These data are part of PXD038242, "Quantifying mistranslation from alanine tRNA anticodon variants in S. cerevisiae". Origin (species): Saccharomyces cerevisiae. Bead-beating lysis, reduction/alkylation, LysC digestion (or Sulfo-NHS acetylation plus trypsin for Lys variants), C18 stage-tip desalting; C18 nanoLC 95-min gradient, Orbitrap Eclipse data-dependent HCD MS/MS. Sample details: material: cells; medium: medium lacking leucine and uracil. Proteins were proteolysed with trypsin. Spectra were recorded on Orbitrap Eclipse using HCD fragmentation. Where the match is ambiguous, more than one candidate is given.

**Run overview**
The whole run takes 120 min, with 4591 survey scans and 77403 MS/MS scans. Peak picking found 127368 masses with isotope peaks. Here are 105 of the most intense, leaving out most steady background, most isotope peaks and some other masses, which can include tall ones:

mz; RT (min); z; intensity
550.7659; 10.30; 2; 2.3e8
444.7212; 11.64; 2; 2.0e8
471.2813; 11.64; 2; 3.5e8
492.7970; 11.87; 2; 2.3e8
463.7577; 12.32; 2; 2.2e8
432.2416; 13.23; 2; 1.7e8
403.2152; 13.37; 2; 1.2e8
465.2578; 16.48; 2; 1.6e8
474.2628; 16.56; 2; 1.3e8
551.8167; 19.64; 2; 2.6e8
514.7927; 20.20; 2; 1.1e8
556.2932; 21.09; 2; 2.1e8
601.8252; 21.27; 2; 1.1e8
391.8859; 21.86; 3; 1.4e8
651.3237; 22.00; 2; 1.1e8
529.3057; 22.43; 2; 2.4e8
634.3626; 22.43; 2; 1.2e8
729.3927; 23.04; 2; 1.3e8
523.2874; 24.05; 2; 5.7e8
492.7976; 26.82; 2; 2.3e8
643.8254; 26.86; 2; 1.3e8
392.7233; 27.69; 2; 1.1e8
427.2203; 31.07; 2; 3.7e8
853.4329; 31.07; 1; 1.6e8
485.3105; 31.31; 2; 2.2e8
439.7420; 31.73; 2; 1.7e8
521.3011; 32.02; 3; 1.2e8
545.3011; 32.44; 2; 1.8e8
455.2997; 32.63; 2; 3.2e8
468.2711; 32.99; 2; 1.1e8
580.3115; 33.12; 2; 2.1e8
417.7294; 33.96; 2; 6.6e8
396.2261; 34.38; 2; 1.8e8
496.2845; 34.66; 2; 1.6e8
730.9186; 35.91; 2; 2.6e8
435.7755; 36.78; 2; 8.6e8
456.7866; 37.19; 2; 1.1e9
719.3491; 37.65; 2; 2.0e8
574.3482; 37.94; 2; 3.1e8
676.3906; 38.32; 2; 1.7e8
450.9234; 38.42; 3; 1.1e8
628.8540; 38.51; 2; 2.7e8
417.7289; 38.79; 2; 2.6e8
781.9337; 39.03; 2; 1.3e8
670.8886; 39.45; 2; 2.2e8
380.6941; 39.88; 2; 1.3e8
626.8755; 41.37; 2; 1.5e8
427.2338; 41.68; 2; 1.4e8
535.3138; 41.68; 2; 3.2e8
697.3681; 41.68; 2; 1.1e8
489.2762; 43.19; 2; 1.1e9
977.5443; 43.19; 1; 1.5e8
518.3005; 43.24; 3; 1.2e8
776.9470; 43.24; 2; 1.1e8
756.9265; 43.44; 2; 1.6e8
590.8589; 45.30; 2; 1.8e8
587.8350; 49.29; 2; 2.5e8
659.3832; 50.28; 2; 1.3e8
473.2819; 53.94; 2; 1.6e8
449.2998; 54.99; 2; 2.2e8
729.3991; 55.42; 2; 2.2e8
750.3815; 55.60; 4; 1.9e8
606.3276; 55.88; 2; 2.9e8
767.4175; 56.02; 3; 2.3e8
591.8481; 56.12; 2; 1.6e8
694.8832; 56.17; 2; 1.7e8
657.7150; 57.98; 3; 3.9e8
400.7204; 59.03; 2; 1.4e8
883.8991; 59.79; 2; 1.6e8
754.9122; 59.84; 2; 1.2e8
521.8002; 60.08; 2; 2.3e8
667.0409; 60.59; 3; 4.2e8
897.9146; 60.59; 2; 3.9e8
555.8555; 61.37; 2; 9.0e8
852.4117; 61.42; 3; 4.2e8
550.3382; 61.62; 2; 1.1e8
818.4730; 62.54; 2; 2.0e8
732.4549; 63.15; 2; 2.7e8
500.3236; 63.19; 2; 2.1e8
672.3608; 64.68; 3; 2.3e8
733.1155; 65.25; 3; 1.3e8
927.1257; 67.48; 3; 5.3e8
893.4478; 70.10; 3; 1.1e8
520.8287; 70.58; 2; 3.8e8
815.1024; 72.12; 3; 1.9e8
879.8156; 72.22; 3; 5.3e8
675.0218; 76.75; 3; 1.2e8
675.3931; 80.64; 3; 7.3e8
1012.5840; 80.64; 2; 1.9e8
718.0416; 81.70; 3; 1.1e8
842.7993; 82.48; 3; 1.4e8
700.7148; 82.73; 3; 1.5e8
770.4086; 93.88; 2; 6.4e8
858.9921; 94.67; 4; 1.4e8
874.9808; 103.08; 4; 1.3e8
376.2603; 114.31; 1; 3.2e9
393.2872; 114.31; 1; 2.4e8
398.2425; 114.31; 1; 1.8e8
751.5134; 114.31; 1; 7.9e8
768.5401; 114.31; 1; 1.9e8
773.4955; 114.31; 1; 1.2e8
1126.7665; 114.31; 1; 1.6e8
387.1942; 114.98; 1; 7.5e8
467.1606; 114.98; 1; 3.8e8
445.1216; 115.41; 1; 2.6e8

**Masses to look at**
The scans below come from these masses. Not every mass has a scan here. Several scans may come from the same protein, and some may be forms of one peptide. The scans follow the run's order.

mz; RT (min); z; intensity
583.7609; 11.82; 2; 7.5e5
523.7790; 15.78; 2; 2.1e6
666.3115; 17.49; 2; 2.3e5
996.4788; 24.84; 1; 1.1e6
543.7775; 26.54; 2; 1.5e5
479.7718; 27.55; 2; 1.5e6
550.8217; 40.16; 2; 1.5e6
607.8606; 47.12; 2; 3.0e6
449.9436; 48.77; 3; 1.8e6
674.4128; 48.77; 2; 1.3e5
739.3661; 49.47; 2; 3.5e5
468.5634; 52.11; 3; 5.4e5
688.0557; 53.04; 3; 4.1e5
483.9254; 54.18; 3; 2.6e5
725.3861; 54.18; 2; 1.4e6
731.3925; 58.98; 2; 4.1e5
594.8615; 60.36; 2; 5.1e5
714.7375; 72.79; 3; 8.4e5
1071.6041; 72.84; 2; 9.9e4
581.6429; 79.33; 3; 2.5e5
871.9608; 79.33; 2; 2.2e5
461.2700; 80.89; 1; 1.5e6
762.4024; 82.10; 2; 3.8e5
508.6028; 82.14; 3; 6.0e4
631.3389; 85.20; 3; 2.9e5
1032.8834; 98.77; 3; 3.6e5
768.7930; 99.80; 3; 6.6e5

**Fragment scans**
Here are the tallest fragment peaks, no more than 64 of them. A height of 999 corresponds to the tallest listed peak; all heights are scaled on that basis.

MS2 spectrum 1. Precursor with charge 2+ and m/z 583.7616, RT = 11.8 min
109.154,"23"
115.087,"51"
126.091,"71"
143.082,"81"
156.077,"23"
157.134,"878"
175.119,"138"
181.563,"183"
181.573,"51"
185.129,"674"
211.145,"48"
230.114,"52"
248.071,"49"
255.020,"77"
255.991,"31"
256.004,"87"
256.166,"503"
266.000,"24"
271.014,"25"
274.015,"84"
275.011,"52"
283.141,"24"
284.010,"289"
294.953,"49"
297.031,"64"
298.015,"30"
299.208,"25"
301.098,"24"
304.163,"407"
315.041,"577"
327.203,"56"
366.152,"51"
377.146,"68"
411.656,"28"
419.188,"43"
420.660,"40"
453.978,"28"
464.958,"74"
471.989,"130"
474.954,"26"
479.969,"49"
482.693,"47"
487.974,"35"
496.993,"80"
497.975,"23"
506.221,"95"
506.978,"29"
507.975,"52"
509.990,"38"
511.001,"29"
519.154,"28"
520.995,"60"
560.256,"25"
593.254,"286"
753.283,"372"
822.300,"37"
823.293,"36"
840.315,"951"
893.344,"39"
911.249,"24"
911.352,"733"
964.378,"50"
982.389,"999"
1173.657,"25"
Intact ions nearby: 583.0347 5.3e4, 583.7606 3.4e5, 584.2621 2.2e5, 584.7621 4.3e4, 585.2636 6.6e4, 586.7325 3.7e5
Ions assigned: 175.119 -> y(1) +R; 304.163 -> y(2) +E; 419.188 -> y(3) +D; 506.221 -> y(4) +S; 593.254 -> y(5) +S; 753.283 -> y(6) +C[+57.0215]; 377.146 -> y(6)²⁺; 840.315 -> y(7) +S; 420.660 -> y(7)²⁺; 911.352 -> y(8) +A; 982.389 -> y(9) +A; 185.129 -> b(2) +AL; 256.166 -> b(3) +A; 327.203 -> b(4) +A; 822.300 -> y(7)-H2O; 823.293 -> y(7)-NH3; 411.656 -> y(7)-H2O²⁺; 893.344 -> y(8)-H2O; 964.378 -> y(9)-H2O; 482.693 -> y(9)-H2O²⁺; 157.134 -> a(2); 299.208 -> a(4); 115.087 -> internal AA-CO; 143.082 -> internal AA; 230.114 -> internal AAS; 248.071 -> internal SC[+57.0215]
Possible identities:
1. ALAASC[+57.0215]SSDER: 0.99
From: ATPase histone chaperone YTA7 (YTA7, P40340)

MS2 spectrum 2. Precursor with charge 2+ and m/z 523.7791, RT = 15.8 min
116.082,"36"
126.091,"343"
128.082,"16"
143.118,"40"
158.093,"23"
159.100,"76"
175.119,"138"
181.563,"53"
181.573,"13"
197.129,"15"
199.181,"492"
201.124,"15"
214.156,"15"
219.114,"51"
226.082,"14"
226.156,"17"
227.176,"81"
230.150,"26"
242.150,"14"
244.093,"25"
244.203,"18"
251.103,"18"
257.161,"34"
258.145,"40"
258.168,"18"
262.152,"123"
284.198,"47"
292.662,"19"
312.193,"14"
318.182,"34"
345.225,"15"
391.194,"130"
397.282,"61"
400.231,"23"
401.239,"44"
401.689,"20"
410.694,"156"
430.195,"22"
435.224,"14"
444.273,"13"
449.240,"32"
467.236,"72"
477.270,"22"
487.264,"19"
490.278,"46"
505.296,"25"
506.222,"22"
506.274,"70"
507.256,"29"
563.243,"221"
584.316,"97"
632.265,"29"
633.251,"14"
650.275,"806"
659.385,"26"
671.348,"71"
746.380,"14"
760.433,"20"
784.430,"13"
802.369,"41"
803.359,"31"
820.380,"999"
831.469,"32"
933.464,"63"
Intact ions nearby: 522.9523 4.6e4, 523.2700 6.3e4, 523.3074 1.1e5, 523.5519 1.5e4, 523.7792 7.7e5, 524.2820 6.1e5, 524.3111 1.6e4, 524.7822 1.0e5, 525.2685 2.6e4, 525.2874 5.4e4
Ions assigned: 175.119 -> y(1) +R; 262.152 -> y(2) +S; 391.194 -> y(3) +E; 506.222 -> y(4) +D; 563.243 -> y(5) +G; 650.275 -> y(6) +S; 820.380 -> y(7) +K[+42.0106]; 410.694 -> y(7)²⁺; 933.464 -> y(8) +I; 467.236 -> y(8)²⁺; 227.176 -> b(2) +LI; 397.282 -> b(3) +K[+42.0106]; 158.093 -> y(1)-NH3; 632.265 -> y(6)-H2O; 633.251 -> y(6)-NH3; 802.369 -> y(7)-H2O; 803.359 -> y(7)-NH3; 401.689 -> y(7)-H2O²⁺; 199.181 -> a(2); 230.150 -> internal K[+42.0106]S-CO; 258.145 -> internal K[+42.0106]S; 284.198 -> internal IK[+42.0106]; 430.195 -> internal K[+42.0106]SGD; 126.091 -> imm. K(ac)-NH3; 143.118 -> imm. K(ac)
Possible identities:
1. LIK[+42.0106]SGDESR: 0.99
From: Heat shock protein 70 homolog LHS1 (LHS1, P36016)
Probable co-eluting peptide: SSSLSPPQSR [z=2] - 487.264 -> y(4); 584.316 -> y(5); 671.348 -> y(6); 784.430 -> y(7)

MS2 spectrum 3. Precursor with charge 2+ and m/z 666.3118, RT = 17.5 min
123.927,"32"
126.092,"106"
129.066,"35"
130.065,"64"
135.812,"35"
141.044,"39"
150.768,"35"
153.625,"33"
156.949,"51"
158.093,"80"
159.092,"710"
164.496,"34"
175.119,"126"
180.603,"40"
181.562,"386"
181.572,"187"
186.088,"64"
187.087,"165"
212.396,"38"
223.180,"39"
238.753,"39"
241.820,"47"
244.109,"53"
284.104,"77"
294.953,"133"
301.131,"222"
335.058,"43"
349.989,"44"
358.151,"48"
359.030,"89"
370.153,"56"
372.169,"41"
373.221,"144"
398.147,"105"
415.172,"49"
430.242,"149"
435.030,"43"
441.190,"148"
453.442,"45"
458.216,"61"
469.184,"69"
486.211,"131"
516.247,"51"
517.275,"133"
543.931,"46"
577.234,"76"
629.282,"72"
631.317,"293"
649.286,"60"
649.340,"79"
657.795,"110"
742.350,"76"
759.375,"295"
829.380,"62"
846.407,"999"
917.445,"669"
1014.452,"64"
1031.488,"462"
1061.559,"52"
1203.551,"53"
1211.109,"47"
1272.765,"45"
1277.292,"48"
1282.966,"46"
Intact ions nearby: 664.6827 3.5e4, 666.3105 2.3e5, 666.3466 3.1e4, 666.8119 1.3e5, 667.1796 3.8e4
Ions assigned: 175.119 -> y(1) +R; 373.221 -> y(3) +PT; 430.242 -> y(4) +G; 517.275 -> y(5) +S; 631.317 -> y(6) +N; 759.375 -> y(7) +Q; 846.407 -> y(8) +S; 917.445 -> y(9) +A; 1031.488 -> y(10) +N; 516.247 -> y(10)²⁺; 301.131 -> b(3) +GGW; 415.172 -> b(4) +N; 486.211 -> b(5) +A; 158.093 -> y(1)-NH3; 742.350 -> y(7)-NH3; 829.380 -> y(8)-NH3; 629.282 -> y(12)-NH3²⁺; 398.147 -> b(4)-NH3; 469.184 -> b(5)-NH3; 458.216 -> a(5); 657.795 -> p-NH3²⁺; 186.088 -> internal NA; 244.109 -> internal GW; 358.151 -> internal GWN; 372.169 -> internal WNA; 159.092 -> imm. W
Possible identities:
1. GGWNASQNSGPTR: 0.99
From: ATPase histone chaperone YTA7 (YTA7, P40340)

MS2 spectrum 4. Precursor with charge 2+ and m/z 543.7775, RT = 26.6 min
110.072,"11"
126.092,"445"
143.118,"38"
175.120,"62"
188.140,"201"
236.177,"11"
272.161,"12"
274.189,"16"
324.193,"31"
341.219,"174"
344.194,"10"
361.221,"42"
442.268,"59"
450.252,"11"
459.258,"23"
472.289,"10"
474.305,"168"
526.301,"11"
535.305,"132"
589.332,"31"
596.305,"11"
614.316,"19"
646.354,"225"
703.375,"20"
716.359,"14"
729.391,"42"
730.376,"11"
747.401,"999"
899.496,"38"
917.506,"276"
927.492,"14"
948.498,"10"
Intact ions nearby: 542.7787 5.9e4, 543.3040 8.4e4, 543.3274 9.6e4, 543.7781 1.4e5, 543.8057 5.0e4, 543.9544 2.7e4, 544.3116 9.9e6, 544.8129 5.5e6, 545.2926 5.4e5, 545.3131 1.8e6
Ions assigned: 175.120 -> y(1) +R; 472.289 -> y(4) +SPI; 716.359 -> y(6) +ED
Possible identities:
1. ELQEDSPIR: 0.90
From: ATPase histone chaperone YTA7 (YTA7, P40340)

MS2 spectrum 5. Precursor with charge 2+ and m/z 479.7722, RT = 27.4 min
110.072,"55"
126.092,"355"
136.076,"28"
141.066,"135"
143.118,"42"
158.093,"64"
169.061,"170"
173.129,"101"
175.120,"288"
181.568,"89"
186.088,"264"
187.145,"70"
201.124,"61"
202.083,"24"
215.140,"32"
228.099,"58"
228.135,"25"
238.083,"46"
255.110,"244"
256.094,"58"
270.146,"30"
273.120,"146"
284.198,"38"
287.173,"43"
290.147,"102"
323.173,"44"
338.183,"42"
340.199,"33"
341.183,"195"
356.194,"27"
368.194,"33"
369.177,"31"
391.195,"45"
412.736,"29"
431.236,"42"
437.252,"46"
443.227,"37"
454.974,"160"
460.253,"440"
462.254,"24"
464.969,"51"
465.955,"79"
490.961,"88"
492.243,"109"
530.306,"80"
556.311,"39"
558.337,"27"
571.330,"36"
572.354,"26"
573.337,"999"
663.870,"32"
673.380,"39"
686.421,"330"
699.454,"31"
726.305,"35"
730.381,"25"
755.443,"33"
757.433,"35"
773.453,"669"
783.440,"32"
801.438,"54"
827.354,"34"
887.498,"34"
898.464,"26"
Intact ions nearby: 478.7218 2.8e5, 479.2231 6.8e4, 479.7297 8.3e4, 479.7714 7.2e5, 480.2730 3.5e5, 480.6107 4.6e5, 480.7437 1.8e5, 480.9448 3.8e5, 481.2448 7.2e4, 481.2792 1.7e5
Ions assigned: 175.120 -> y(1) +R; 290.147 -> y(2) +D; 460.253 -> y(3) +K[+42.0106]; 573.337 -> y(4) +L; 287.173 -> y(4)²⁺; 686.421 -> y(5) +L; 773.453 -> y(6) +S; 887.498 -> y(7) +N; 186.088 -> b(2) +AN; 273.120 -> b(3) +S; 443.227 -> y(3)-NH3; 556.311 -> y(4)-NH3; 755.443 -> y(6)-H2O; 169.061 -> b(2)-NH3; 255.110 -> b(3)-H2O; 256.094 -> b(3)-NH3; 368.194 -> b(4)-H2O; 369.177 -> b(4)-NH3; 158.093 -> a(2); 173.129 -> internal SL-CO; 201.124 -> internal SL; 202.083 -> internal NS; 284.198 -> internal LK[+42.0106]; 126.092 -> imm. K(ac)-NH3; 143.118 -> imm. K(ac)
Possible identities:
1. ANSLLK[+42.0106]DR: 0.99
From: Heat shock protein 70 homolog LHS1 (LHS1, P36016)

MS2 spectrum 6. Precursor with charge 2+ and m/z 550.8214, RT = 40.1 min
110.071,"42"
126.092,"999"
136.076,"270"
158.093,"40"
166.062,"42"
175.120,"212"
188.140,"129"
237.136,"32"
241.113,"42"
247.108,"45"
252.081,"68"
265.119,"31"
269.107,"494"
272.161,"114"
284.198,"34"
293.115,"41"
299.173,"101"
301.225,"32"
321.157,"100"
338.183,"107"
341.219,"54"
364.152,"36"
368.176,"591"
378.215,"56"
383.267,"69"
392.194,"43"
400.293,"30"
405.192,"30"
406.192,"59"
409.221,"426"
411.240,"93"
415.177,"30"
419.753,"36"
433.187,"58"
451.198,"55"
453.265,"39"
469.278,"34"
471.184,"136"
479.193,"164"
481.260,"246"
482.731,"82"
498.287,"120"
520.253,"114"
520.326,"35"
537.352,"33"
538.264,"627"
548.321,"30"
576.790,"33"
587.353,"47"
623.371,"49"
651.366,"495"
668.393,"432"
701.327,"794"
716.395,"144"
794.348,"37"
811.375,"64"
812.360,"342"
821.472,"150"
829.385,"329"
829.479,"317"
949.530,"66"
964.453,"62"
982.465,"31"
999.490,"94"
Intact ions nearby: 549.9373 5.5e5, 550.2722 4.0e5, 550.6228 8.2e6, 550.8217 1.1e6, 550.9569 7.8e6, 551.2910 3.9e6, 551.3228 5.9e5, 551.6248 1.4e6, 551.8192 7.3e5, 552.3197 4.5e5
Ions assigned: 175.120 -> y(1) +R; 587.353 -> y(4) +EK[+42.0106]L; 716.395 -> y(5) +E; 829.479 -> y(6) +L; 272.161 -> b(2) +TK[+42.0106]; 158.093 -> y(1)-NH3; 126.092 -> imm. K(ac)-NH3
Possible identities:
1. TK[+42.0106]LEEK[+42.0106]LR: 0.35
From: Heat shock protein 70 homolog LHS1 (LHS1, P36016), if the peptide is right

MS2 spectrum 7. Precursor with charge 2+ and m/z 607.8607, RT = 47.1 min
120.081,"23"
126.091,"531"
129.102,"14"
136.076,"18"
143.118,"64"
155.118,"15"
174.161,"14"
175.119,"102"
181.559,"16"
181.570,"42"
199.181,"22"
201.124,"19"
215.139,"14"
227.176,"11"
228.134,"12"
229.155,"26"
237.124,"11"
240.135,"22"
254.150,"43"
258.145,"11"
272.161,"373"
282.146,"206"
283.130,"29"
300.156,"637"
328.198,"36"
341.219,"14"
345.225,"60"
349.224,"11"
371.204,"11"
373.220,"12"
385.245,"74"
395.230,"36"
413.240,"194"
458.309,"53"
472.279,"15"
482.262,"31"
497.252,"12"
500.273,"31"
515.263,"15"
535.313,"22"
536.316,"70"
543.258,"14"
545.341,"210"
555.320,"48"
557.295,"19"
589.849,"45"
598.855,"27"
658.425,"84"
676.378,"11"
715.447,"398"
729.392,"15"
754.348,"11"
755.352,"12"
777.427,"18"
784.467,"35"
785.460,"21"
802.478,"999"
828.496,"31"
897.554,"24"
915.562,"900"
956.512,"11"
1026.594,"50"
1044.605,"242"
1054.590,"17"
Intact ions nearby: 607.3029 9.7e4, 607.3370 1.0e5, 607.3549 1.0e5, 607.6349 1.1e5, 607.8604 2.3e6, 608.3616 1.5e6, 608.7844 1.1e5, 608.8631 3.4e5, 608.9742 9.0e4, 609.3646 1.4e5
Ions assigned: 175.119 -> y(1) +R; 345.225 -> y(2) +K[+42.0106]; 458.309 -> y(3) +I; 545.341 -> y(4) +S; 658.425 -> y(5) +L; 715.447 -> y(6) +G; 802.478 -> y(7) +S; 915.562 -> y(8) +I; 1044.605 -> y(9) +E; 300.156 -> b(2) +K[+42.0106]E; 413.240 -> b(3) +I; 500.273 -> b(4) +S; 557.295 -> b(5) +G; 328.198 -> y(2)-NH3; 349.224 -> y(6)-H2O²⁺; 784.467 -> y(7)-H2O; 785.460 -> y(7)-NH3; 897.554 -> y(8)-H2O; 1026.594 -> y(9)-H2O; 282.146 -> b(2)-H2O; 283.130 -> b(2)-NH3; 395.230 -> b(3)-H2O; 482.262 -> b(4)-H2O; 143.118 -> a(1); 272.161 -> a(2); 385.245 -> a(3); 472.279 -> a(4); 598.855 -> p-H2O²⁺; 201.124 -> internal IS; 240.135 -> internal ISG-H2O; 258.145 -> internal ISG; 126.091 -> imm. K(ac)-NH3
Possible identities:
1. K[+42.0106]EISGLSIK[+42.0106]R: 0.90
From: Heat shock protein 70 homolog LHS1 (LHS1, P36016)

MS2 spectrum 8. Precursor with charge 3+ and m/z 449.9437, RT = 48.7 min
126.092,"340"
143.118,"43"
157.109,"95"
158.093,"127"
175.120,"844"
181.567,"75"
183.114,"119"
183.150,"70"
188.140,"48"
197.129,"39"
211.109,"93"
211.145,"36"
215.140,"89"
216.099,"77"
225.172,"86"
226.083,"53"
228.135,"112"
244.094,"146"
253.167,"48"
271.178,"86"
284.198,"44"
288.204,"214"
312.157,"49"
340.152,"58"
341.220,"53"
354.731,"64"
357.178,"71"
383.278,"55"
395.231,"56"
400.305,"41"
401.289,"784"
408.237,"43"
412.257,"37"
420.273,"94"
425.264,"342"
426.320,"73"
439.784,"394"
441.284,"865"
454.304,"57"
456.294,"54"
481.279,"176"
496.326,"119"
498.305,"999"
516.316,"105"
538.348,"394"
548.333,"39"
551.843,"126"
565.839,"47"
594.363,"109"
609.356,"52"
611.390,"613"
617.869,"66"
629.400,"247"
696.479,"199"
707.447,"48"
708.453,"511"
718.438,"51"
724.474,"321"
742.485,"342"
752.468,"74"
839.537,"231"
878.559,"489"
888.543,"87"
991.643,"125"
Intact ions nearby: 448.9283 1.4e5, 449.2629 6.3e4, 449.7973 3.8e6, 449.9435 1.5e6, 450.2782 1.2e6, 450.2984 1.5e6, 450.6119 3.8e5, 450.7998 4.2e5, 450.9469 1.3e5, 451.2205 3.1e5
Ions assigned: 175.120 -> y(1) +R; 288.204 -> y(2) +L; 425.264 -> y(3) +H; 538.348 -> y(4) +L; 708.453 -> y(5) +K[+42.0106]; 354.731 -> y(5)²⁺; 878.559 -> y(6) +K[+42.0106]; 439.784 -> y(6)²⁺; 991.643 -> y(7) +I; 496.326 -> y(7)²⁺; 617.869 -> y(9)²⁺ +NE; 228.135 -> b(2) +LN; 357.178 -> b(3) +E; 157.109 -> y(1)-H2O; 158.093 -> y(1)-NH3; 271.178 -> y(2)-NH3; 408.237 -> y(3)-NH3; 551.843 -> y(8)-H2O²⁺; 609.356 -> y(9)-NH3²⁺; 211.109 -> b(2)-NH3; 340.152 -> b(3)-NH3; 454.304 -> internal IK[+42.0106]K[+42.0106]; 126.092 -> imm. K(ac)-NH3; 143.118 -> imm. K(ac)
Possible identities:
1. LNEIK[+42.0106]K[+42.0106]LHLR: 0.90
From: Heat shock protein 70 homolog LHS1 (LHS1, P36016)

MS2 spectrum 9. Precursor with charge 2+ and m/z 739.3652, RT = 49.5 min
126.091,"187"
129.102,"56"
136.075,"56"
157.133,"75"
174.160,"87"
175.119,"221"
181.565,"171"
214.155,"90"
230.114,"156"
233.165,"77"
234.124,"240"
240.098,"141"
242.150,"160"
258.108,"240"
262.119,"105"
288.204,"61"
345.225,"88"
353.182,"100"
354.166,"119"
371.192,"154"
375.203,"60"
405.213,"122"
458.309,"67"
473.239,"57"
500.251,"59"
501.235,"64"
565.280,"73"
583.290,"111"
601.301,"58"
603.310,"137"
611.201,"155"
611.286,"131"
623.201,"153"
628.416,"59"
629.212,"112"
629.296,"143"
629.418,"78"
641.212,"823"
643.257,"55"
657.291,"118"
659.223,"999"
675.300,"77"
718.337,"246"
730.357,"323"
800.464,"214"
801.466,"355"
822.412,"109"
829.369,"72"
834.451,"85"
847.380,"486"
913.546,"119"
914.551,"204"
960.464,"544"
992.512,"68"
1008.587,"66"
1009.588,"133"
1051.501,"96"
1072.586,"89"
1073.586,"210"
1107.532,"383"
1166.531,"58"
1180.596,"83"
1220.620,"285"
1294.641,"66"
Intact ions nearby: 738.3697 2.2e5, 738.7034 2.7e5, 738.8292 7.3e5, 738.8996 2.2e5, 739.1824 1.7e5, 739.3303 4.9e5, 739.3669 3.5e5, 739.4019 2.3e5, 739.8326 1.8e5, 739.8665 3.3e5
Ions assigned: 175.119 -> y(1) +R; 345.225 -> y(2) +K[+42.0106]; 603.310 -> y(4) +EE; 718.337 -> y(5) +D; 847.380 -> y(6) +E; 960.464 -> y(7) +L; 1107.532 -> y(8) +F; 1220.620 -> y(9) +L; 258.108 -> b(2) +QE; 371.192 -> b(3) +L; 829.369 -> y(6)-H2O; 240.098 -> b(2)-H2O; 353.182 -> b(3)-H2O; 354.166 -> b(3)-NH3; 500.251 -> b(4)-H2O; 501.235 -> b(4)-NH3; 230.114 -> a(2); 730.357 -> p-H2O²⁺; 126.091 -> imm. K(ac)-NH3
Possible identities:
1. QELFLEDEEK[+42.0106]R: 0.99
From: ATPase histone chaperone YTA7 (YTA7, P40340)

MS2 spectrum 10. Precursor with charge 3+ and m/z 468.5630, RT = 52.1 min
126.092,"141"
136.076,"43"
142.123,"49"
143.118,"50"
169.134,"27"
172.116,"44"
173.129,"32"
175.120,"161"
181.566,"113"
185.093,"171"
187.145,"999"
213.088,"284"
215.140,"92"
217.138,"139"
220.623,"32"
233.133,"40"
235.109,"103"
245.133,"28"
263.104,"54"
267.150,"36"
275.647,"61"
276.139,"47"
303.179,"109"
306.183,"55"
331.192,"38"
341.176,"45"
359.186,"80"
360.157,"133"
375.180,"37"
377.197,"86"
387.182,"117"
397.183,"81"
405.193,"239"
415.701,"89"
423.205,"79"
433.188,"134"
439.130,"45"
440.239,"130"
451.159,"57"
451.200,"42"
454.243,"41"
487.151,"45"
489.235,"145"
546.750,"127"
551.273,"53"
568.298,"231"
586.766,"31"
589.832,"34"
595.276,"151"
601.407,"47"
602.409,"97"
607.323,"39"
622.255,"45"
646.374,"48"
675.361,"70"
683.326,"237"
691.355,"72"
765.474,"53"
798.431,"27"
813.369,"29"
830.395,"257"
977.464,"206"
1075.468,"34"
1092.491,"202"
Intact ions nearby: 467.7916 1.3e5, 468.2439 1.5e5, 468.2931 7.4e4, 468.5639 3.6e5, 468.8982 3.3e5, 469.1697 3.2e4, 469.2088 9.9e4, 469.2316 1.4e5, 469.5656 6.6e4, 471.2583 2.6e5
Ions assigned: 175.120 -> y(1) +R; 303.179 -> y(2) +Q; 440.239 -> y(3) +H; 220.623 -> y(3)²⁺; 568.298 -> y(4) +Q; 683.326 -> y(5) +D; 830.395 -> y(6) +F; 415.701 -> y(6)²⁺; 977.464 -> y(7) +F; 489.235 -> y(7)²⁺; 1092.491 -> y(8) +D; 546.750 -> y(8)²⁺; 595.276 -> y(9)²⁺ +P; 215.140 -> b(2) +TI; 551.273 -> y(4)-NH3; 276.139 -> y(4)-NH3²⁺; 813.369 -> y(6)-NH3; 1075.468 -> y(8)-NH3; 586.766 -> y(9)-NH3²⁺; 187.145 -> a(2); 185.093 -> internal PD-CO; 213.088 -> internal PD; 235.109 -> internal DF-CO; 263.104 -> internal DF; 360.157 -> internal PDF; 622.255 -> internal PDFFD
Possible identities:
1. TIPDFFDQHQR: 0.99
From: Heat shock protein 70 homolog LHS1 (LHS1, P36016)

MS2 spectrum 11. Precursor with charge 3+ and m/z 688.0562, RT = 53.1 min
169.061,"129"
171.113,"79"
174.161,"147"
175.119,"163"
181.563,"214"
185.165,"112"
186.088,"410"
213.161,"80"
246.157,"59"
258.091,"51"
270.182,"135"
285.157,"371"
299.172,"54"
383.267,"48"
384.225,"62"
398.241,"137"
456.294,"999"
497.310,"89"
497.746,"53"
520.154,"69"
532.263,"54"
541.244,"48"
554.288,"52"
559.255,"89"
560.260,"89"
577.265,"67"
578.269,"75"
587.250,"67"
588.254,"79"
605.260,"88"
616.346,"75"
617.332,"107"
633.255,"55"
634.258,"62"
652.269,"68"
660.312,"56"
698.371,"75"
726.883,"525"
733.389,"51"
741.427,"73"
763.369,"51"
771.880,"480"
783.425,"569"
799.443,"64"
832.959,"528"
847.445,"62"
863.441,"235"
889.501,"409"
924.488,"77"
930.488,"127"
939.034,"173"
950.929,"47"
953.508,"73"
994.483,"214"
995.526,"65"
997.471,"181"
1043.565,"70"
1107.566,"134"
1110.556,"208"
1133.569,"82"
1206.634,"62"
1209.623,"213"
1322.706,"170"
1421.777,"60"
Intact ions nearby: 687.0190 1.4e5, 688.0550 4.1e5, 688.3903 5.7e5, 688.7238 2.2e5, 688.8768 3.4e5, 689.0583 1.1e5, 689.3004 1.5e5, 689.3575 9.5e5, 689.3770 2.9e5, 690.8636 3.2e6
Ions assigned: 175.119 -> y(1) +R; 456.294 -> y(4) +PAL; 741.427 -> y(7) +AVD; 953.508 -> y(9) +PD; 698.371 -> y(13)²⁺; 726.883 -> y(14)²⁺ +G; 783.425 -> y(15)²⁺ +I; 832.959 -> y(16)²⁺ +V; 889.501 -> y(17)²⁺ +I; 939.034 -> y(18)²⁺ +V; 186.088 -> b(2) +GQ; 285.157 -> b(3) +V; 398.241 -> b(4) +I; 497.310 -> b(5) +V; 1206.634 -> y(11)-NH3; 169.061 -> b(2)-NH3; 171.113 -> internal IG; 185.165 -> internal VI-CO; 213.161 -> internal VI; 270.182 -> internal VIG; 383.267 -> internal IVIG
Possible identities:
1. GQVIVIGATNRPDAVDPALR: 0.99
From: ATPase histone chaperone YTA7 (YTA7, P40340)

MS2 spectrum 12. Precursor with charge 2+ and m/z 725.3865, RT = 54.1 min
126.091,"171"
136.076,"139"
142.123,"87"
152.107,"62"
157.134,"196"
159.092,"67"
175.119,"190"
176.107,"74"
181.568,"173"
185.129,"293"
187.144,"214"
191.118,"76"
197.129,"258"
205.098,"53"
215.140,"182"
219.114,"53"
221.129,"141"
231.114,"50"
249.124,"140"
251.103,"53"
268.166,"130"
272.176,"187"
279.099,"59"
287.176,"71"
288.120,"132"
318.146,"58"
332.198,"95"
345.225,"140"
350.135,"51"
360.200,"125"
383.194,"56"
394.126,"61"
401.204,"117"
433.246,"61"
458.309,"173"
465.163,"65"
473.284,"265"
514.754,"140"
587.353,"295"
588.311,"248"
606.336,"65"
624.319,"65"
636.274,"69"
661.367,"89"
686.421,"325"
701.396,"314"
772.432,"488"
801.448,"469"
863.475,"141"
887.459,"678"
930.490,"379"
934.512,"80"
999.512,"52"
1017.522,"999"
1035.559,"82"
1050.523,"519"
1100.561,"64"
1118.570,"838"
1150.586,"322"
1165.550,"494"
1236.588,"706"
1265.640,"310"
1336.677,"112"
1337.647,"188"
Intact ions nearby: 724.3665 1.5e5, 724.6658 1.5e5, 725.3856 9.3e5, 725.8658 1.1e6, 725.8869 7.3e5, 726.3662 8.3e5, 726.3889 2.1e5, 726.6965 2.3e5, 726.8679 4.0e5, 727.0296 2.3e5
Ions assigned: 175.119 -> y(1) +R; 345.225 -> y(2) +K[+42.0106]; 458.309 -> y(3) +I; 587.353 -> y(4) +E; 686.421 -> y(5) +V; 801.448 -> y(6) +D; 930.490 -> y(7) +E; 1017.522 -> y(8) +S; 1118.570 -> y(9) +T; 1265.640 -> y(10) +F; 1336.677 -> y(11) +A; 185.129 -> b(2) +LA; 332.198 -> b(3) +F; 433.246 -> b(4) +T; 999.512 -> y(8)-H2O; 1100.561 -> y(9)-H2O; 624.319 -> y(10)-H2O²⁺; 157.134 -> a(2); 126.091 -> imm. K(ac)-NH3
Possible identities:
1. LAFTSEDVEIK[+42.0106]R: 0.99
From: Heat shock protein 70 homolog LHS1 (LHS1, P36016)

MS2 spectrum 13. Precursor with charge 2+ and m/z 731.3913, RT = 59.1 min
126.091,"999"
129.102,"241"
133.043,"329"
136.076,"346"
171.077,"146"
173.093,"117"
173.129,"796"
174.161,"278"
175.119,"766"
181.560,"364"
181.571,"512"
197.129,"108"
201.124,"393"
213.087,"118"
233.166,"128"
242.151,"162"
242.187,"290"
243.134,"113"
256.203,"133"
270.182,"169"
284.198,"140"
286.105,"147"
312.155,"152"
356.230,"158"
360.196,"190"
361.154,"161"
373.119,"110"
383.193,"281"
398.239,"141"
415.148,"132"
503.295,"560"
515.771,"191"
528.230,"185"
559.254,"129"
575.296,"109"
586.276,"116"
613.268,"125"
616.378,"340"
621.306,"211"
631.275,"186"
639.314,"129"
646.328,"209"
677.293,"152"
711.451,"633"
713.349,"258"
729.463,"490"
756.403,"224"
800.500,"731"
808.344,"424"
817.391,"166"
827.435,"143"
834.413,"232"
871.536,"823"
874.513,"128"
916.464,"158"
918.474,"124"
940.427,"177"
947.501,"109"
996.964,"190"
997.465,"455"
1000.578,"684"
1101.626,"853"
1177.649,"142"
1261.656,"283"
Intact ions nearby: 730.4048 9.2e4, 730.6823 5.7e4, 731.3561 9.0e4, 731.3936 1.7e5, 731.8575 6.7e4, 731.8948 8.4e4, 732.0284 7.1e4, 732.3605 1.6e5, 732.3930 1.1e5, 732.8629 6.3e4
Ions assigned: 175.119 -> y(1) +R; 503.295 -> y(4) +SIQ; 616.378 -> y(5) +I; 729.463 -> y(6) +L; 800.500 -> y(7) +A; 871.536 -> y(8) +A; 1000.578 -> y(9) +E; 1101.626 -> y(10) +T; 1261.656 -> y(11) +C[+57.0215]; 201.124 -> b(2) +SL; 361.154 -> b(3) +C[+57.0215]; 711.451 -> y(6)-H2O; 356.230 -> y(6)-H2O²⁺; 173.129 -> a(2); 242.151 -> internal IQ; 133.043 -> imm. C(cam)
Possible identities:
1. SLC[+57.0215]TEAALISIQR: 0.99
From: ATPase histone chaperone YTA7 (YTA7, P40340)

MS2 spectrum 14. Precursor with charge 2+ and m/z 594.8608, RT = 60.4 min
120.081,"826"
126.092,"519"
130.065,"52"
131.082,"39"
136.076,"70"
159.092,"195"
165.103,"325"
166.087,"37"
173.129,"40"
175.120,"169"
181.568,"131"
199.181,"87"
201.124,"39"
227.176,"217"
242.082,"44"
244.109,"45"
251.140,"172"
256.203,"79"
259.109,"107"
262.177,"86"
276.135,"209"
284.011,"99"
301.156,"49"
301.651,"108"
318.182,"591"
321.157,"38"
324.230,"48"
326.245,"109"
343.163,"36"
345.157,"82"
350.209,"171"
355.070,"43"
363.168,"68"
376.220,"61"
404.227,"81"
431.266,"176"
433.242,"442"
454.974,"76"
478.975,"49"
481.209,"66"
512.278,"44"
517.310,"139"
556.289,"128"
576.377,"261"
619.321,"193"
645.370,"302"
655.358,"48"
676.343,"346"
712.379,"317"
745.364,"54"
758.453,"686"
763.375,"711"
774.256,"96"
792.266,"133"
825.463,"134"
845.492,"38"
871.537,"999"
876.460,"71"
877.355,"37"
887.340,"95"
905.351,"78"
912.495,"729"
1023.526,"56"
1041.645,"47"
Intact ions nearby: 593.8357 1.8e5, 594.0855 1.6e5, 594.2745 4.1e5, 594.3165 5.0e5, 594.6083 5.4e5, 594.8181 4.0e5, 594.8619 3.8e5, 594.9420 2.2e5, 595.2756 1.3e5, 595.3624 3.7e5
Ions assigned: 175.120 -> y(1) +R; 404.227 -> y(3) +QT; 517.310 -> y(4) +I; 645.370 -> y(5) +Q; 758.453 -> y(6) +L; 871.537 -> y(7) +I; 1041.645 -> y(8) +K[+42.0106]; 318.182 -> b(2) +FK[+42.0106]; 431.266 -> b(3) +I; 301.156 -> b(2)-NH3; 120.081 -> imm. F; 126.092 -> imm. K(ac)-NH3
Possible identities:
1. FK[+42.0106]ILQIQTR: 0.99
From: ATPase histone chaperone YTA7 (YTA7, P40340)

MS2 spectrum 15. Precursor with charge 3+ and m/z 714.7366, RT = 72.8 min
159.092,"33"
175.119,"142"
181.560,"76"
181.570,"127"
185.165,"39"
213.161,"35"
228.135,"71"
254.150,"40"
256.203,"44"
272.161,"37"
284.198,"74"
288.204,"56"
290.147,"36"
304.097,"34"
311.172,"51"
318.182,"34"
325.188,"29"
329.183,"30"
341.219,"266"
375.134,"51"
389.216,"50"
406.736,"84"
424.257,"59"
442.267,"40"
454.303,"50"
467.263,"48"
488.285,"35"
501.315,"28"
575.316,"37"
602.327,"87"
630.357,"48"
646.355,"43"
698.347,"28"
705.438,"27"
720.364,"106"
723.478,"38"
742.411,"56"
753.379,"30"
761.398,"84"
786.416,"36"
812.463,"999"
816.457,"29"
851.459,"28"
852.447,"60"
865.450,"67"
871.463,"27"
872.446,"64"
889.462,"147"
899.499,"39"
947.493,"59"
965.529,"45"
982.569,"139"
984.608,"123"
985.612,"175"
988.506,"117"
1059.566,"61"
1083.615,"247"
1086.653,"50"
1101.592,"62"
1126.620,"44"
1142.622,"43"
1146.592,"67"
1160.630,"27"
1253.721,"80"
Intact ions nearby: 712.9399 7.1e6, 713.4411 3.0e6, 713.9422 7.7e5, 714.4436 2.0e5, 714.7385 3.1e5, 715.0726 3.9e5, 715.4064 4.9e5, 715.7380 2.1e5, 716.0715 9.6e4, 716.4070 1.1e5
Ions assigned: 175.119 -> y(1) +R; 290.147 -> y(2) +D; 389.216 -> y(3) +V; 488.285 -> y(4) +V; 602.327 -> y(5) +N; 812.463 -> y(7) +PL; 406.736 -> y(7)²⁺; 982.569 -> y(8) +K[+42.0106]; 1083.615 -> y(9) +T; 1253.721 -> y(10) +K[+42.0106]; 341.219 -> b(3) +GIK[+42.0106]; 454.303 -> b(4) +L; 742.411 -> b(7) +SNS; 1160.630 -> b(10) +FK[+42.0106]T; 871.463 -> b(8)-H2O; 872.446 -> b(8)-NH3; 1142.622 -> b(10)-H2O; 228.135 -> internal LN; 254.150 -> internal K[+42.0106]T-H2O; 256.203 -> internal IK[+42.0106]-CO; 272.161 -> internal K[+42.0106]T; 284.198 -> internal IK[+42.0106]; 318.182 -> internal FK[+42.0106]; 325.188 -> internal PLN; 424.257 -> internal PLNV; 442.267 -> internal K[+42.0106]TK[+42.0106]
Possible identities:
1. GIK[+42.0106]LSNSFK[+42.0106]TK[+42.0106]PLNVVDR: 0.85
From: Heat shock protein 70 homolog LHS1 (LHS1, P36016)

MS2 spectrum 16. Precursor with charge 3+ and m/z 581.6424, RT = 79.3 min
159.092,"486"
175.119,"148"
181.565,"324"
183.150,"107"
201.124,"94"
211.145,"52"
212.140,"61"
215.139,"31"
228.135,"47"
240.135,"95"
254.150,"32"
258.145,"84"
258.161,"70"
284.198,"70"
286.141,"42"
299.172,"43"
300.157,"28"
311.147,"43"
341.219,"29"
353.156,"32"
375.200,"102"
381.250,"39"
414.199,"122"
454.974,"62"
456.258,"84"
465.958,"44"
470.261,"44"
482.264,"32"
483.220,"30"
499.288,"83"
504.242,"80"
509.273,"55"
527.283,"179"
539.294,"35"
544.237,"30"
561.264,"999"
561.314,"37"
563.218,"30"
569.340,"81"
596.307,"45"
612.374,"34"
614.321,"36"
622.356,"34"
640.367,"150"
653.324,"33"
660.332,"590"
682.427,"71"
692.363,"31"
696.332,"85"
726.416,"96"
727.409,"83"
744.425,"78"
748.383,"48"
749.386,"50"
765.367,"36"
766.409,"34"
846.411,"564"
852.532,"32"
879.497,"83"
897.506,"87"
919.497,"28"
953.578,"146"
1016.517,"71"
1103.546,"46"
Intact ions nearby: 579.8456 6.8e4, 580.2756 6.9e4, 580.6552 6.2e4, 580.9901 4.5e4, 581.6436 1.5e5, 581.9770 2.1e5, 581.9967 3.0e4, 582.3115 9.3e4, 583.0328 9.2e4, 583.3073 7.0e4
Ions assigned: 175.119 -> y(1) +R; 375.200 -> y(3) +AE; 504.242 -> y(4) +E; 561.264 -> y(5) +G; 660.332 -> y(6) +V; 846.411 -> y(7) +W; 1016.517 -> y(8) +K[+42.0106]; 1103.546 -> y(9) +S; 228.135 -> b(2) +K[+42.0106]G; 299.172 -> b(3) +A; 414.199 -> b(4) +D; 527.283 -> b(5) +I; 640.367 -> b(6) +L; 897.506 -> b(8) +SK[+42.0106]; 544.237 -> y(5)-NH3; 749.386 -> y(13)-H2O²⁺; 509.273 -> b(5)-H2O; 622.356 -> b(6)-H2O; 879.497 -> b(8)-H2O; 499.288 -> a(5); 612.374 -> a(6); 201.124 -> internal LS; 240.135 -> internal SK[+42.0106]-H2O; 258.145 -> internal SK[+42.0106]; 286.141 -> internal VGE; 300.157 -> internal ADI; 456.258 -> internal K[+42.0106]WV; 159.092 -> imm. W
Possible identities:
1. K[+42.0106]GADILSK[+42.0106]WVGEAER: 0.90
From: ATPase histone chaperone YTA7 (YTA7, P40340)

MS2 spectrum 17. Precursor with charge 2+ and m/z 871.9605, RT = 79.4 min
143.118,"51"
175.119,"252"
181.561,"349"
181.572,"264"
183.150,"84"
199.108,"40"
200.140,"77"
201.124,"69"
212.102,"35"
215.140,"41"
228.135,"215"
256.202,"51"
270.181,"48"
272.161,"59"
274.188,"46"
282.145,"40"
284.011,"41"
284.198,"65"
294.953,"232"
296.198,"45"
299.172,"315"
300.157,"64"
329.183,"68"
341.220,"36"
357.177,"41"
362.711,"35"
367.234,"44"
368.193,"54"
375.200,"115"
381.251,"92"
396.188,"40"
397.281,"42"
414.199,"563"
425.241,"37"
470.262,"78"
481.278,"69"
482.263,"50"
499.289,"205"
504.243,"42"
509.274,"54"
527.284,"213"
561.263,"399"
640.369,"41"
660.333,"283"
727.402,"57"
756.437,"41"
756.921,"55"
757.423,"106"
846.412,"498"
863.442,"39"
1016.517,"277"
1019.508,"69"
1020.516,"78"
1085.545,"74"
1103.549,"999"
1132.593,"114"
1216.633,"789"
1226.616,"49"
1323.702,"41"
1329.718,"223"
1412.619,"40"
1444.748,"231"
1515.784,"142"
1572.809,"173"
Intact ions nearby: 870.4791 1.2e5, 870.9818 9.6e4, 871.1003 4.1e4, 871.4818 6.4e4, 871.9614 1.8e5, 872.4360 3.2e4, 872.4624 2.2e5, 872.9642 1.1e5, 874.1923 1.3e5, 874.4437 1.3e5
Same neutral mass as scan 16, in a different charge state and at about the same time. Recurring here: scan 16's y(1), y(3), y(4), y(5), y(6), y(7), y(8) and y(9).
Ions assigned: 175.119 -> y(1) +R; 375.200 -> y(3) +AE; 504.243 -> y(4) +E; 561.263 -> y(5) +G; 660.333 -> y(6) +V; 846.412 -> y(7) +W; 1016.517 -> y(8) +K[+42.0106]; 1103.549 -> y(9) +S; 1216.633 -> y(10) +L; 1329.718 -> y(11) +I; 1444.748 -> y(12) +D; 1515.784 -> y(13) +A; 1572.809 -> y(14) +G; 228.135 -> b(2) +K[+42.0106]G; 299.172 -> b(3) +A; 414.199 -> b(4) +D; 527.284 -> b(5) +I; 640.369 -> b(6) +L; 727.402 -> b(7) +S; 1085.545 -> y(9)-H2O; 282.145 -> b(3)-NH3; 396.188 -> b(4)-H2O; 509.274 -> b(5)-H2O; 143.118 -> a(1); 200.140 -> a(2); 499.289 -> a(5); 863.442 -> p-NH3²⁺; 201.124 -> internal LS; 300.157 -> internal ADI; 357.177 -> internal GADI
Possible identities:
1. K[+42.0106]GADILSK[+42.0106]WVGEAER: 0.90
From: ATPase histone chaperone YTA7 (YTA7, P40340)

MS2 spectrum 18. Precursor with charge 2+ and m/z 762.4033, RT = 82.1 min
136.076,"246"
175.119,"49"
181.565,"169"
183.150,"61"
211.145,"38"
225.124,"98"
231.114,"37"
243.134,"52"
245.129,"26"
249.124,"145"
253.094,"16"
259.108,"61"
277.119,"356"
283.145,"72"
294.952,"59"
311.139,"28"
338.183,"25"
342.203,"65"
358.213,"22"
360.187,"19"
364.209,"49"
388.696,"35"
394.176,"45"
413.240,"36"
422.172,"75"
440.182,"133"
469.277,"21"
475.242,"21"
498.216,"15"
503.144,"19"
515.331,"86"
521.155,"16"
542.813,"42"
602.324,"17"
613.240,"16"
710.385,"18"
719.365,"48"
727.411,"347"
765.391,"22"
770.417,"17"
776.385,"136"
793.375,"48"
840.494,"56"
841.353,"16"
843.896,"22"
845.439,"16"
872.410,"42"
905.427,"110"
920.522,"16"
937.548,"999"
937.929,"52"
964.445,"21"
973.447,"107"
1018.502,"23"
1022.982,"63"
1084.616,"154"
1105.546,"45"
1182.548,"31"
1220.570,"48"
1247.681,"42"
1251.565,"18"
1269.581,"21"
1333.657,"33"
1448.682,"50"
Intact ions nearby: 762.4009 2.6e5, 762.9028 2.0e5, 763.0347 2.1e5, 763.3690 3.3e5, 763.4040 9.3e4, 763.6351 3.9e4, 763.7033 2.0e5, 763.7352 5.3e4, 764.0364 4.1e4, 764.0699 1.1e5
Ions assigned: 175.119 -> y(1) +R; 515.331 -> y(4) +VK[+42.0106]A; 727.411 -> y(6) +PD; 364.209 -> y(6)²⁺; 840.494 -> y(7) +L; 937.548 -> y(8) +P; 469.277 -> y(8)²⁺; 1084.616 -> y(9) +F; 542.813 -> y(9)²⁺; 1247.681 -> y(10) +Y; 277.119 -> b(2) +EF; 440.182 -> b(3) +Y; 710.385 -> y(6)-NH3; 920.522 -> y(8)-NH3; 259.108 -> b(2)-H2O; 422.172 -> b(3)-H2O; 249.124 -> a(2); 183.150 -> internal PL-CO; 211.145 -> internal PL; 245.129 -> internal FP; 283.145 -> internal FY-CO; 311.139 -> internal FY; 358.213 -> internal FPL; 136.076 -> imm. Y
Possible identities:
1. EFYFPLPDVK[+42.0106]AR: 0.99
From: ATPase histone chaperone YTA7 (YTA7, P40340)

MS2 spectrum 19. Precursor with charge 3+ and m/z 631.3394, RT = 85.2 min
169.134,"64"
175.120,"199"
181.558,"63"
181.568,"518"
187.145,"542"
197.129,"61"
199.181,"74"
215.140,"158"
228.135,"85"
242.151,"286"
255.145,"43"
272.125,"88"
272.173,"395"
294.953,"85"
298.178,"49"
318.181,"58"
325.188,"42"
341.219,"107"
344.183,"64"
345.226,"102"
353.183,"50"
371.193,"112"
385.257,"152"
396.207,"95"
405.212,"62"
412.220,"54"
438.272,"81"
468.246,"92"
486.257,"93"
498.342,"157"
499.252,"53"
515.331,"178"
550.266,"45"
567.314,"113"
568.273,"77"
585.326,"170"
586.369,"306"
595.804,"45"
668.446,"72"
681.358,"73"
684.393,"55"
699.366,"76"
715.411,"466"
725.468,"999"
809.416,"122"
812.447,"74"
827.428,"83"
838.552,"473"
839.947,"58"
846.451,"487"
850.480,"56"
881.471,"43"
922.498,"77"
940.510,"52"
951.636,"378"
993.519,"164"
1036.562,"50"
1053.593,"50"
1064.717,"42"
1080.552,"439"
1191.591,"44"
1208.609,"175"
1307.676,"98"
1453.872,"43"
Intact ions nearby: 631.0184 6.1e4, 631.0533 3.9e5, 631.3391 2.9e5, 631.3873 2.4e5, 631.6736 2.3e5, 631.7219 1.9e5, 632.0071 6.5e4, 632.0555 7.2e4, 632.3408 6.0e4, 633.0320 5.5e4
Ions assigned: 175.120 -> y(1) +R; 345.226 -> y(2) +K[+42.0106]; 515.331 -> y(3) +K[+42.0106]; 586.369 -> y(4) +A; 715.411 -> y(5) +E; 846.451 -> y(6) +M; 993.519 -> y(7) +F; 1080.552 -> y(8) +S; 1208.609 -> y(9) +Q; 1307.676 -> y(10) +V; 215.140 -> b(2) +TI; 344.183 -> b(3) +E; 486.257 -> b(5) +AA; 585.326 -> b(6) +V; 684.393 -> b(7) +V; 812.447 -> b(8) +Q; 1191.591 -> y(9)-NH3; 595.804 -> y(9)-H2O²⁺; 197.129 -> b(2)-H2O; 468.246 -> b(5)-H2O; 567.314 -> b(6)-H2O; 881.471 -> b(9)-H2O; 187.145 -> a(2); 228.135 -> internal VQ; 242.151 -> internal AK[+42.0106]; 272.125 -> internal EAA; 341.219 -> internal K[+42.0106]K[+42.0106]; 353.183 -> internal EAK[+42.0106]-H2O; 371.193 -> internal EAK[+42.0106]
Possible identities:
1. TIEAAVVQSFMEAK[+42.0106]K[+42.0106]R: 0.90
From: ATPase histone chaperone YTA7 (YTA7, P40340)

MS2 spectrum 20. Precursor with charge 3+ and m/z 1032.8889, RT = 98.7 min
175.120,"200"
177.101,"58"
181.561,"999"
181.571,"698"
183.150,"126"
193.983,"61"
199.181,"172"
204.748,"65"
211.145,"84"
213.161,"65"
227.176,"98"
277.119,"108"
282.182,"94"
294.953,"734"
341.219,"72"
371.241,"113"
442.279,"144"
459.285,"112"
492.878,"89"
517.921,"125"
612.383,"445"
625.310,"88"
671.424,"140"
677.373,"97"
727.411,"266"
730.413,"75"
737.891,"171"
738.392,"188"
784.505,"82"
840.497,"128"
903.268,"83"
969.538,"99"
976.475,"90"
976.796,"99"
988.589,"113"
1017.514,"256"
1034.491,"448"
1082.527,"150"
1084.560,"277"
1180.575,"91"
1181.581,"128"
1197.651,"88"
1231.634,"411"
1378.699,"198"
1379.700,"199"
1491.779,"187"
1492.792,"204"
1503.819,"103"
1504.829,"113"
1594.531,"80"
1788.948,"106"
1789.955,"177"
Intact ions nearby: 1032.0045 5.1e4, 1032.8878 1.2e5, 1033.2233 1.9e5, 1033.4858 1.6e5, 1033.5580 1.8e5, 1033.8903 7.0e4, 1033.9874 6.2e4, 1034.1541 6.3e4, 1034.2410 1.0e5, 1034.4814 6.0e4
Ions assigned: 175.120 -> y(1) +R; 371.241 -> y(3) +PV; 442.279 -> y(4) +A; 612.383 -> y(6) +GL; 727.411 -> y(7) +D; 840.497 -> y(8) +I; 969.538 -> y(9) +E; 1084.560 -> y(10) +D; 1231.634 -> y(11) +F; 1378.699 -> y(12) +F; 1491.779 -> y(13) +I; 1788.948 -> y(16) +PSI; 1197.651 -> y(20)²⁺; 227.176 -> b(2) +LL; 1492.792 -> b(12); 737.891 -> b(12)-H2O²⁺; 199.181 -> a(2); 282.182 -> internal LAP; 738.392 -> b(12)-H2O²⁺ isotope; 1379.700 -> y(12) isotope; 1789.955 -> y(16) isotope
Possible identities:
1. LLFEEAK[+42.0106]K[+42.0106]HQPSIIFFDEIDGLAPVR: 0.90
From: ATPase histone chaperone YTA7 (YTA7, P40340)

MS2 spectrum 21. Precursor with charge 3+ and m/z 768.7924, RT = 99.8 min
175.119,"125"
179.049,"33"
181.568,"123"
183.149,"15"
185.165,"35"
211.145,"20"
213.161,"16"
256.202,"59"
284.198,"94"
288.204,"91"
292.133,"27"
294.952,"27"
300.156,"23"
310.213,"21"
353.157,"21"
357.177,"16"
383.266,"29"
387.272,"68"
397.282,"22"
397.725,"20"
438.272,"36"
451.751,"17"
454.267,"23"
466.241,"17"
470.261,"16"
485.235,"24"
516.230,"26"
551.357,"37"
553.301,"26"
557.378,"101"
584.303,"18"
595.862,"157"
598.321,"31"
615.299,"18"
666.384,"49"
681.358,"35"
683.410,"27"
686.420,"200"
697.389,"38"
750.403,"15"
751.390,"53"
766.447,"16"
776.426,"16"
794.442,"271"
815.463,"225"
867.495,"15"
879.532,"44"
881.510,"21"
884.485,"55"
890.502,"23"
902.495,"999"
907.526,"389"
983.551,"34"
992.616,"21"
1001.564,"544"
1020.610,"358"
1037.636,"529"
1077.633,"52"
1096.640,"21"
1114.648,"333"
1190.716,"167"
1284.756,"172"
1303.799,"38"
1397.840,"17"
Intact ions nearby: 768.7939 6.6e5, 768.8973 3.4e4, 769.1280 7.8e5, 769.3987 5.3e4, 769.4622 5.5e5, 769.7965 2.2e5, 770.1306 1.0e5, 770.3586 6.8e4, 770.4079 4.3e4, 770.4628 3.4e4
Ions assigned: 175.119 -> y(1) +R; 288.204 -> y(2) +L; 387.272 -> y(3) +V; 557.378 -> y(4) +K[+42.0106]; 686.420 -> y(5) +E; 815.463 -> y(6) +E; 902.495 -> y(7) +S; 451.751 -> y(7)²⁺; 1001.564 -> y(8) +V; 1114.648 -> y(9) +L; 1284.756 -> y(10) +K[+42.0106]; 1397.840 -> y(11) +I; 211.145 -> b(2) +IP; 551.357 -> b(5) +IVQ; 666.384 -> b(6) +D; 794.442 -> b(7) +Q; 907.526 -> b(8) +L; 1020.610 -> b(9) +I; 1190.716 -> b(10) +K[+42.0106]; 595.862 -> b(10)²⁺; 1303.799 -> b(11) +L; 884.485 -> y(7)-H2O; 983.551 -> y(8)-H2O; 1096.640 -> y(9)-H2O; 776.426 -> b(7)-H2O; 890.502 -> b(8)-NH3; 183.149 -> a(2); 766.447 -> a(7); 879.532 -> a(8); 992.616 -> a(9); 185.165 -> internal IV-CO; 213.161 -> internal IV; 256.202 -> internal IK[+42.0106]-CO; 284.198 -> internal IK[+42.0106]; 300.156 -> internal EK[+42.0106]; 310.213 -> internal PIV; 357.177 -> internal DQL; 383.266 -> internal K[+42.0106]LV; 397.282 -> internal LIK[+42.0106]; 438.272 -> internal PIVQ; 470.261 -> internal DQLI; 485.235 -> internal QDQL; 516.230 -> internal SEEK[+42.0106]; 553.301 -> internal PIVQD; 681.358 -> internal PIVQDQ
Possible identities:
1. IPIVQDQLIK[+42.0106]LVSEEK[+42.0106]VLR: 0.90
From: Heat shock protein 70 homolog LHS1 (LHS1, P36016)

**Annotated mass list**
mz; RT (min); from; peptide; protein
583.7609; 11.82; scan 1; ALAASC[+57.0215]SSDER; YTA7
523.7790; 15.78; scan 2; LIK[+42.0106]SGDESR; LHS1
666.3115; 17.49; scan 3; GGWNASQNSGPTR; YTA7
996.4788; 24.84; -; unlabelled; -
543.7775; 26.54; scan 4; ELQEDSPIR; YTA7
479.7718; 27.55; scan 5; ANSLLK[+42.0106]DR; LHS1
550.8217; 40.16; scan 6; TK[+42.0106]LEEK[+42.0106]LR (only a guess); LHS1, if the peptide is right
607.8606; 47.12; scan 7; K[+42.0106]EISGLSIK[+42.0106]R; LHS1
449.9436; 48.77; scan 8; LNEIK[+42.0106]K[+42.0106]LHLR; LHS1
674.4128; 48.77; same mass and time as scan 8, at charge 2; LNEIK[+42.0106]K[+42.0106]LHLR; LHS1
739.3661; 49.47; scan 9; QELFLEDEEK[+42.0106]R; YTA7
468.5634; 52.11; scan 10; TIPDFFDQHQR; LHS1
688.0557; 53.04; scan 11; GQVIVIGATNRPDAVDPALR; YTA7
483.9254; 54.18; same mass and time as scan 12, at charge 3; LAFTSEDVEIK[+42.0106]R; LHS1
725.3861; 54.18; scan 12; LAFTSEDVEIK[+42.0106]R; LHS1
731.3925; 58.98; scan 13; SLC[+57.0215]TEAALISIQR; YTA7
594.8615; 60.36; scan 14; FK[+42.0106]ILQIQTR; YTA7
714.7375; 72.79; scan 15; GIK[+42.0106]LSNSFK[+42.0106]TK[+42.0106]PLNVVDR; LHS1
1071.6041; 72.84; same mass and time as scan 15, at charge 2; GIK[+42.0106]LSNSFK[+42.0106]TK[+42.0106]PLNVVDR; LHS1
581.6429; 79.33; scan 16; K[+42.0106]GADILSK[+42.0106]WVGEAER; YTA7
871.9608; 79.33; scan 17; K[+42.0106]GADILSK[+42.0106]WVGEAER; YTA7
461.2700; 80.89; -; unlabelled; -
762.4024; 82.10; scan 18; EFYFPLPDVK[+42.0106]AR; YTA7
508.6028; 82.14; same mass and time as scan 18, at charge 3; EFYFPLPDVK[+42.0106]AR; YTA7
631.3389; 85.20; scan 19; TIEAAVVQSFMEAK[+42.0106]K[+42.0106]R; YTA7
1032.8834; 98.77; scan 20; LLFEEAK[+42.0106]K[+42.0106]HQPSIIFFDEIDGLAPVR; YTA7
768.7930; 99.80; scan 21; IPIVQDQLIK[+42.0106]LVSEEK[+42.0106]VLR; LHS1

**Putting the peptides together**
- Scans 1, 3, 4, 9, 11, 13, 14, 16, 17, 18, 19 and 20: 11 peptides of ATPase histone chaperone YTA7 (YTA7, P40340). These scans cover residues 254-262, 311-323, 466-476, 484-498, 502-527, 553-572, 580-600, 628-640, 813-828 and 1121-1131 of its 1379 residues.
- Scans 2, 5, 7, 8, 10, 12, 15 and 21: 8 peptides of Heat shock protein 70 homolog LHS1 (LHS1, P36016). These scans cover residues 54-63, 158-165, 179-189, 396-414, 430-447, 566-577 and 801-819 of its 881 residues. Scan 6 may belong here too.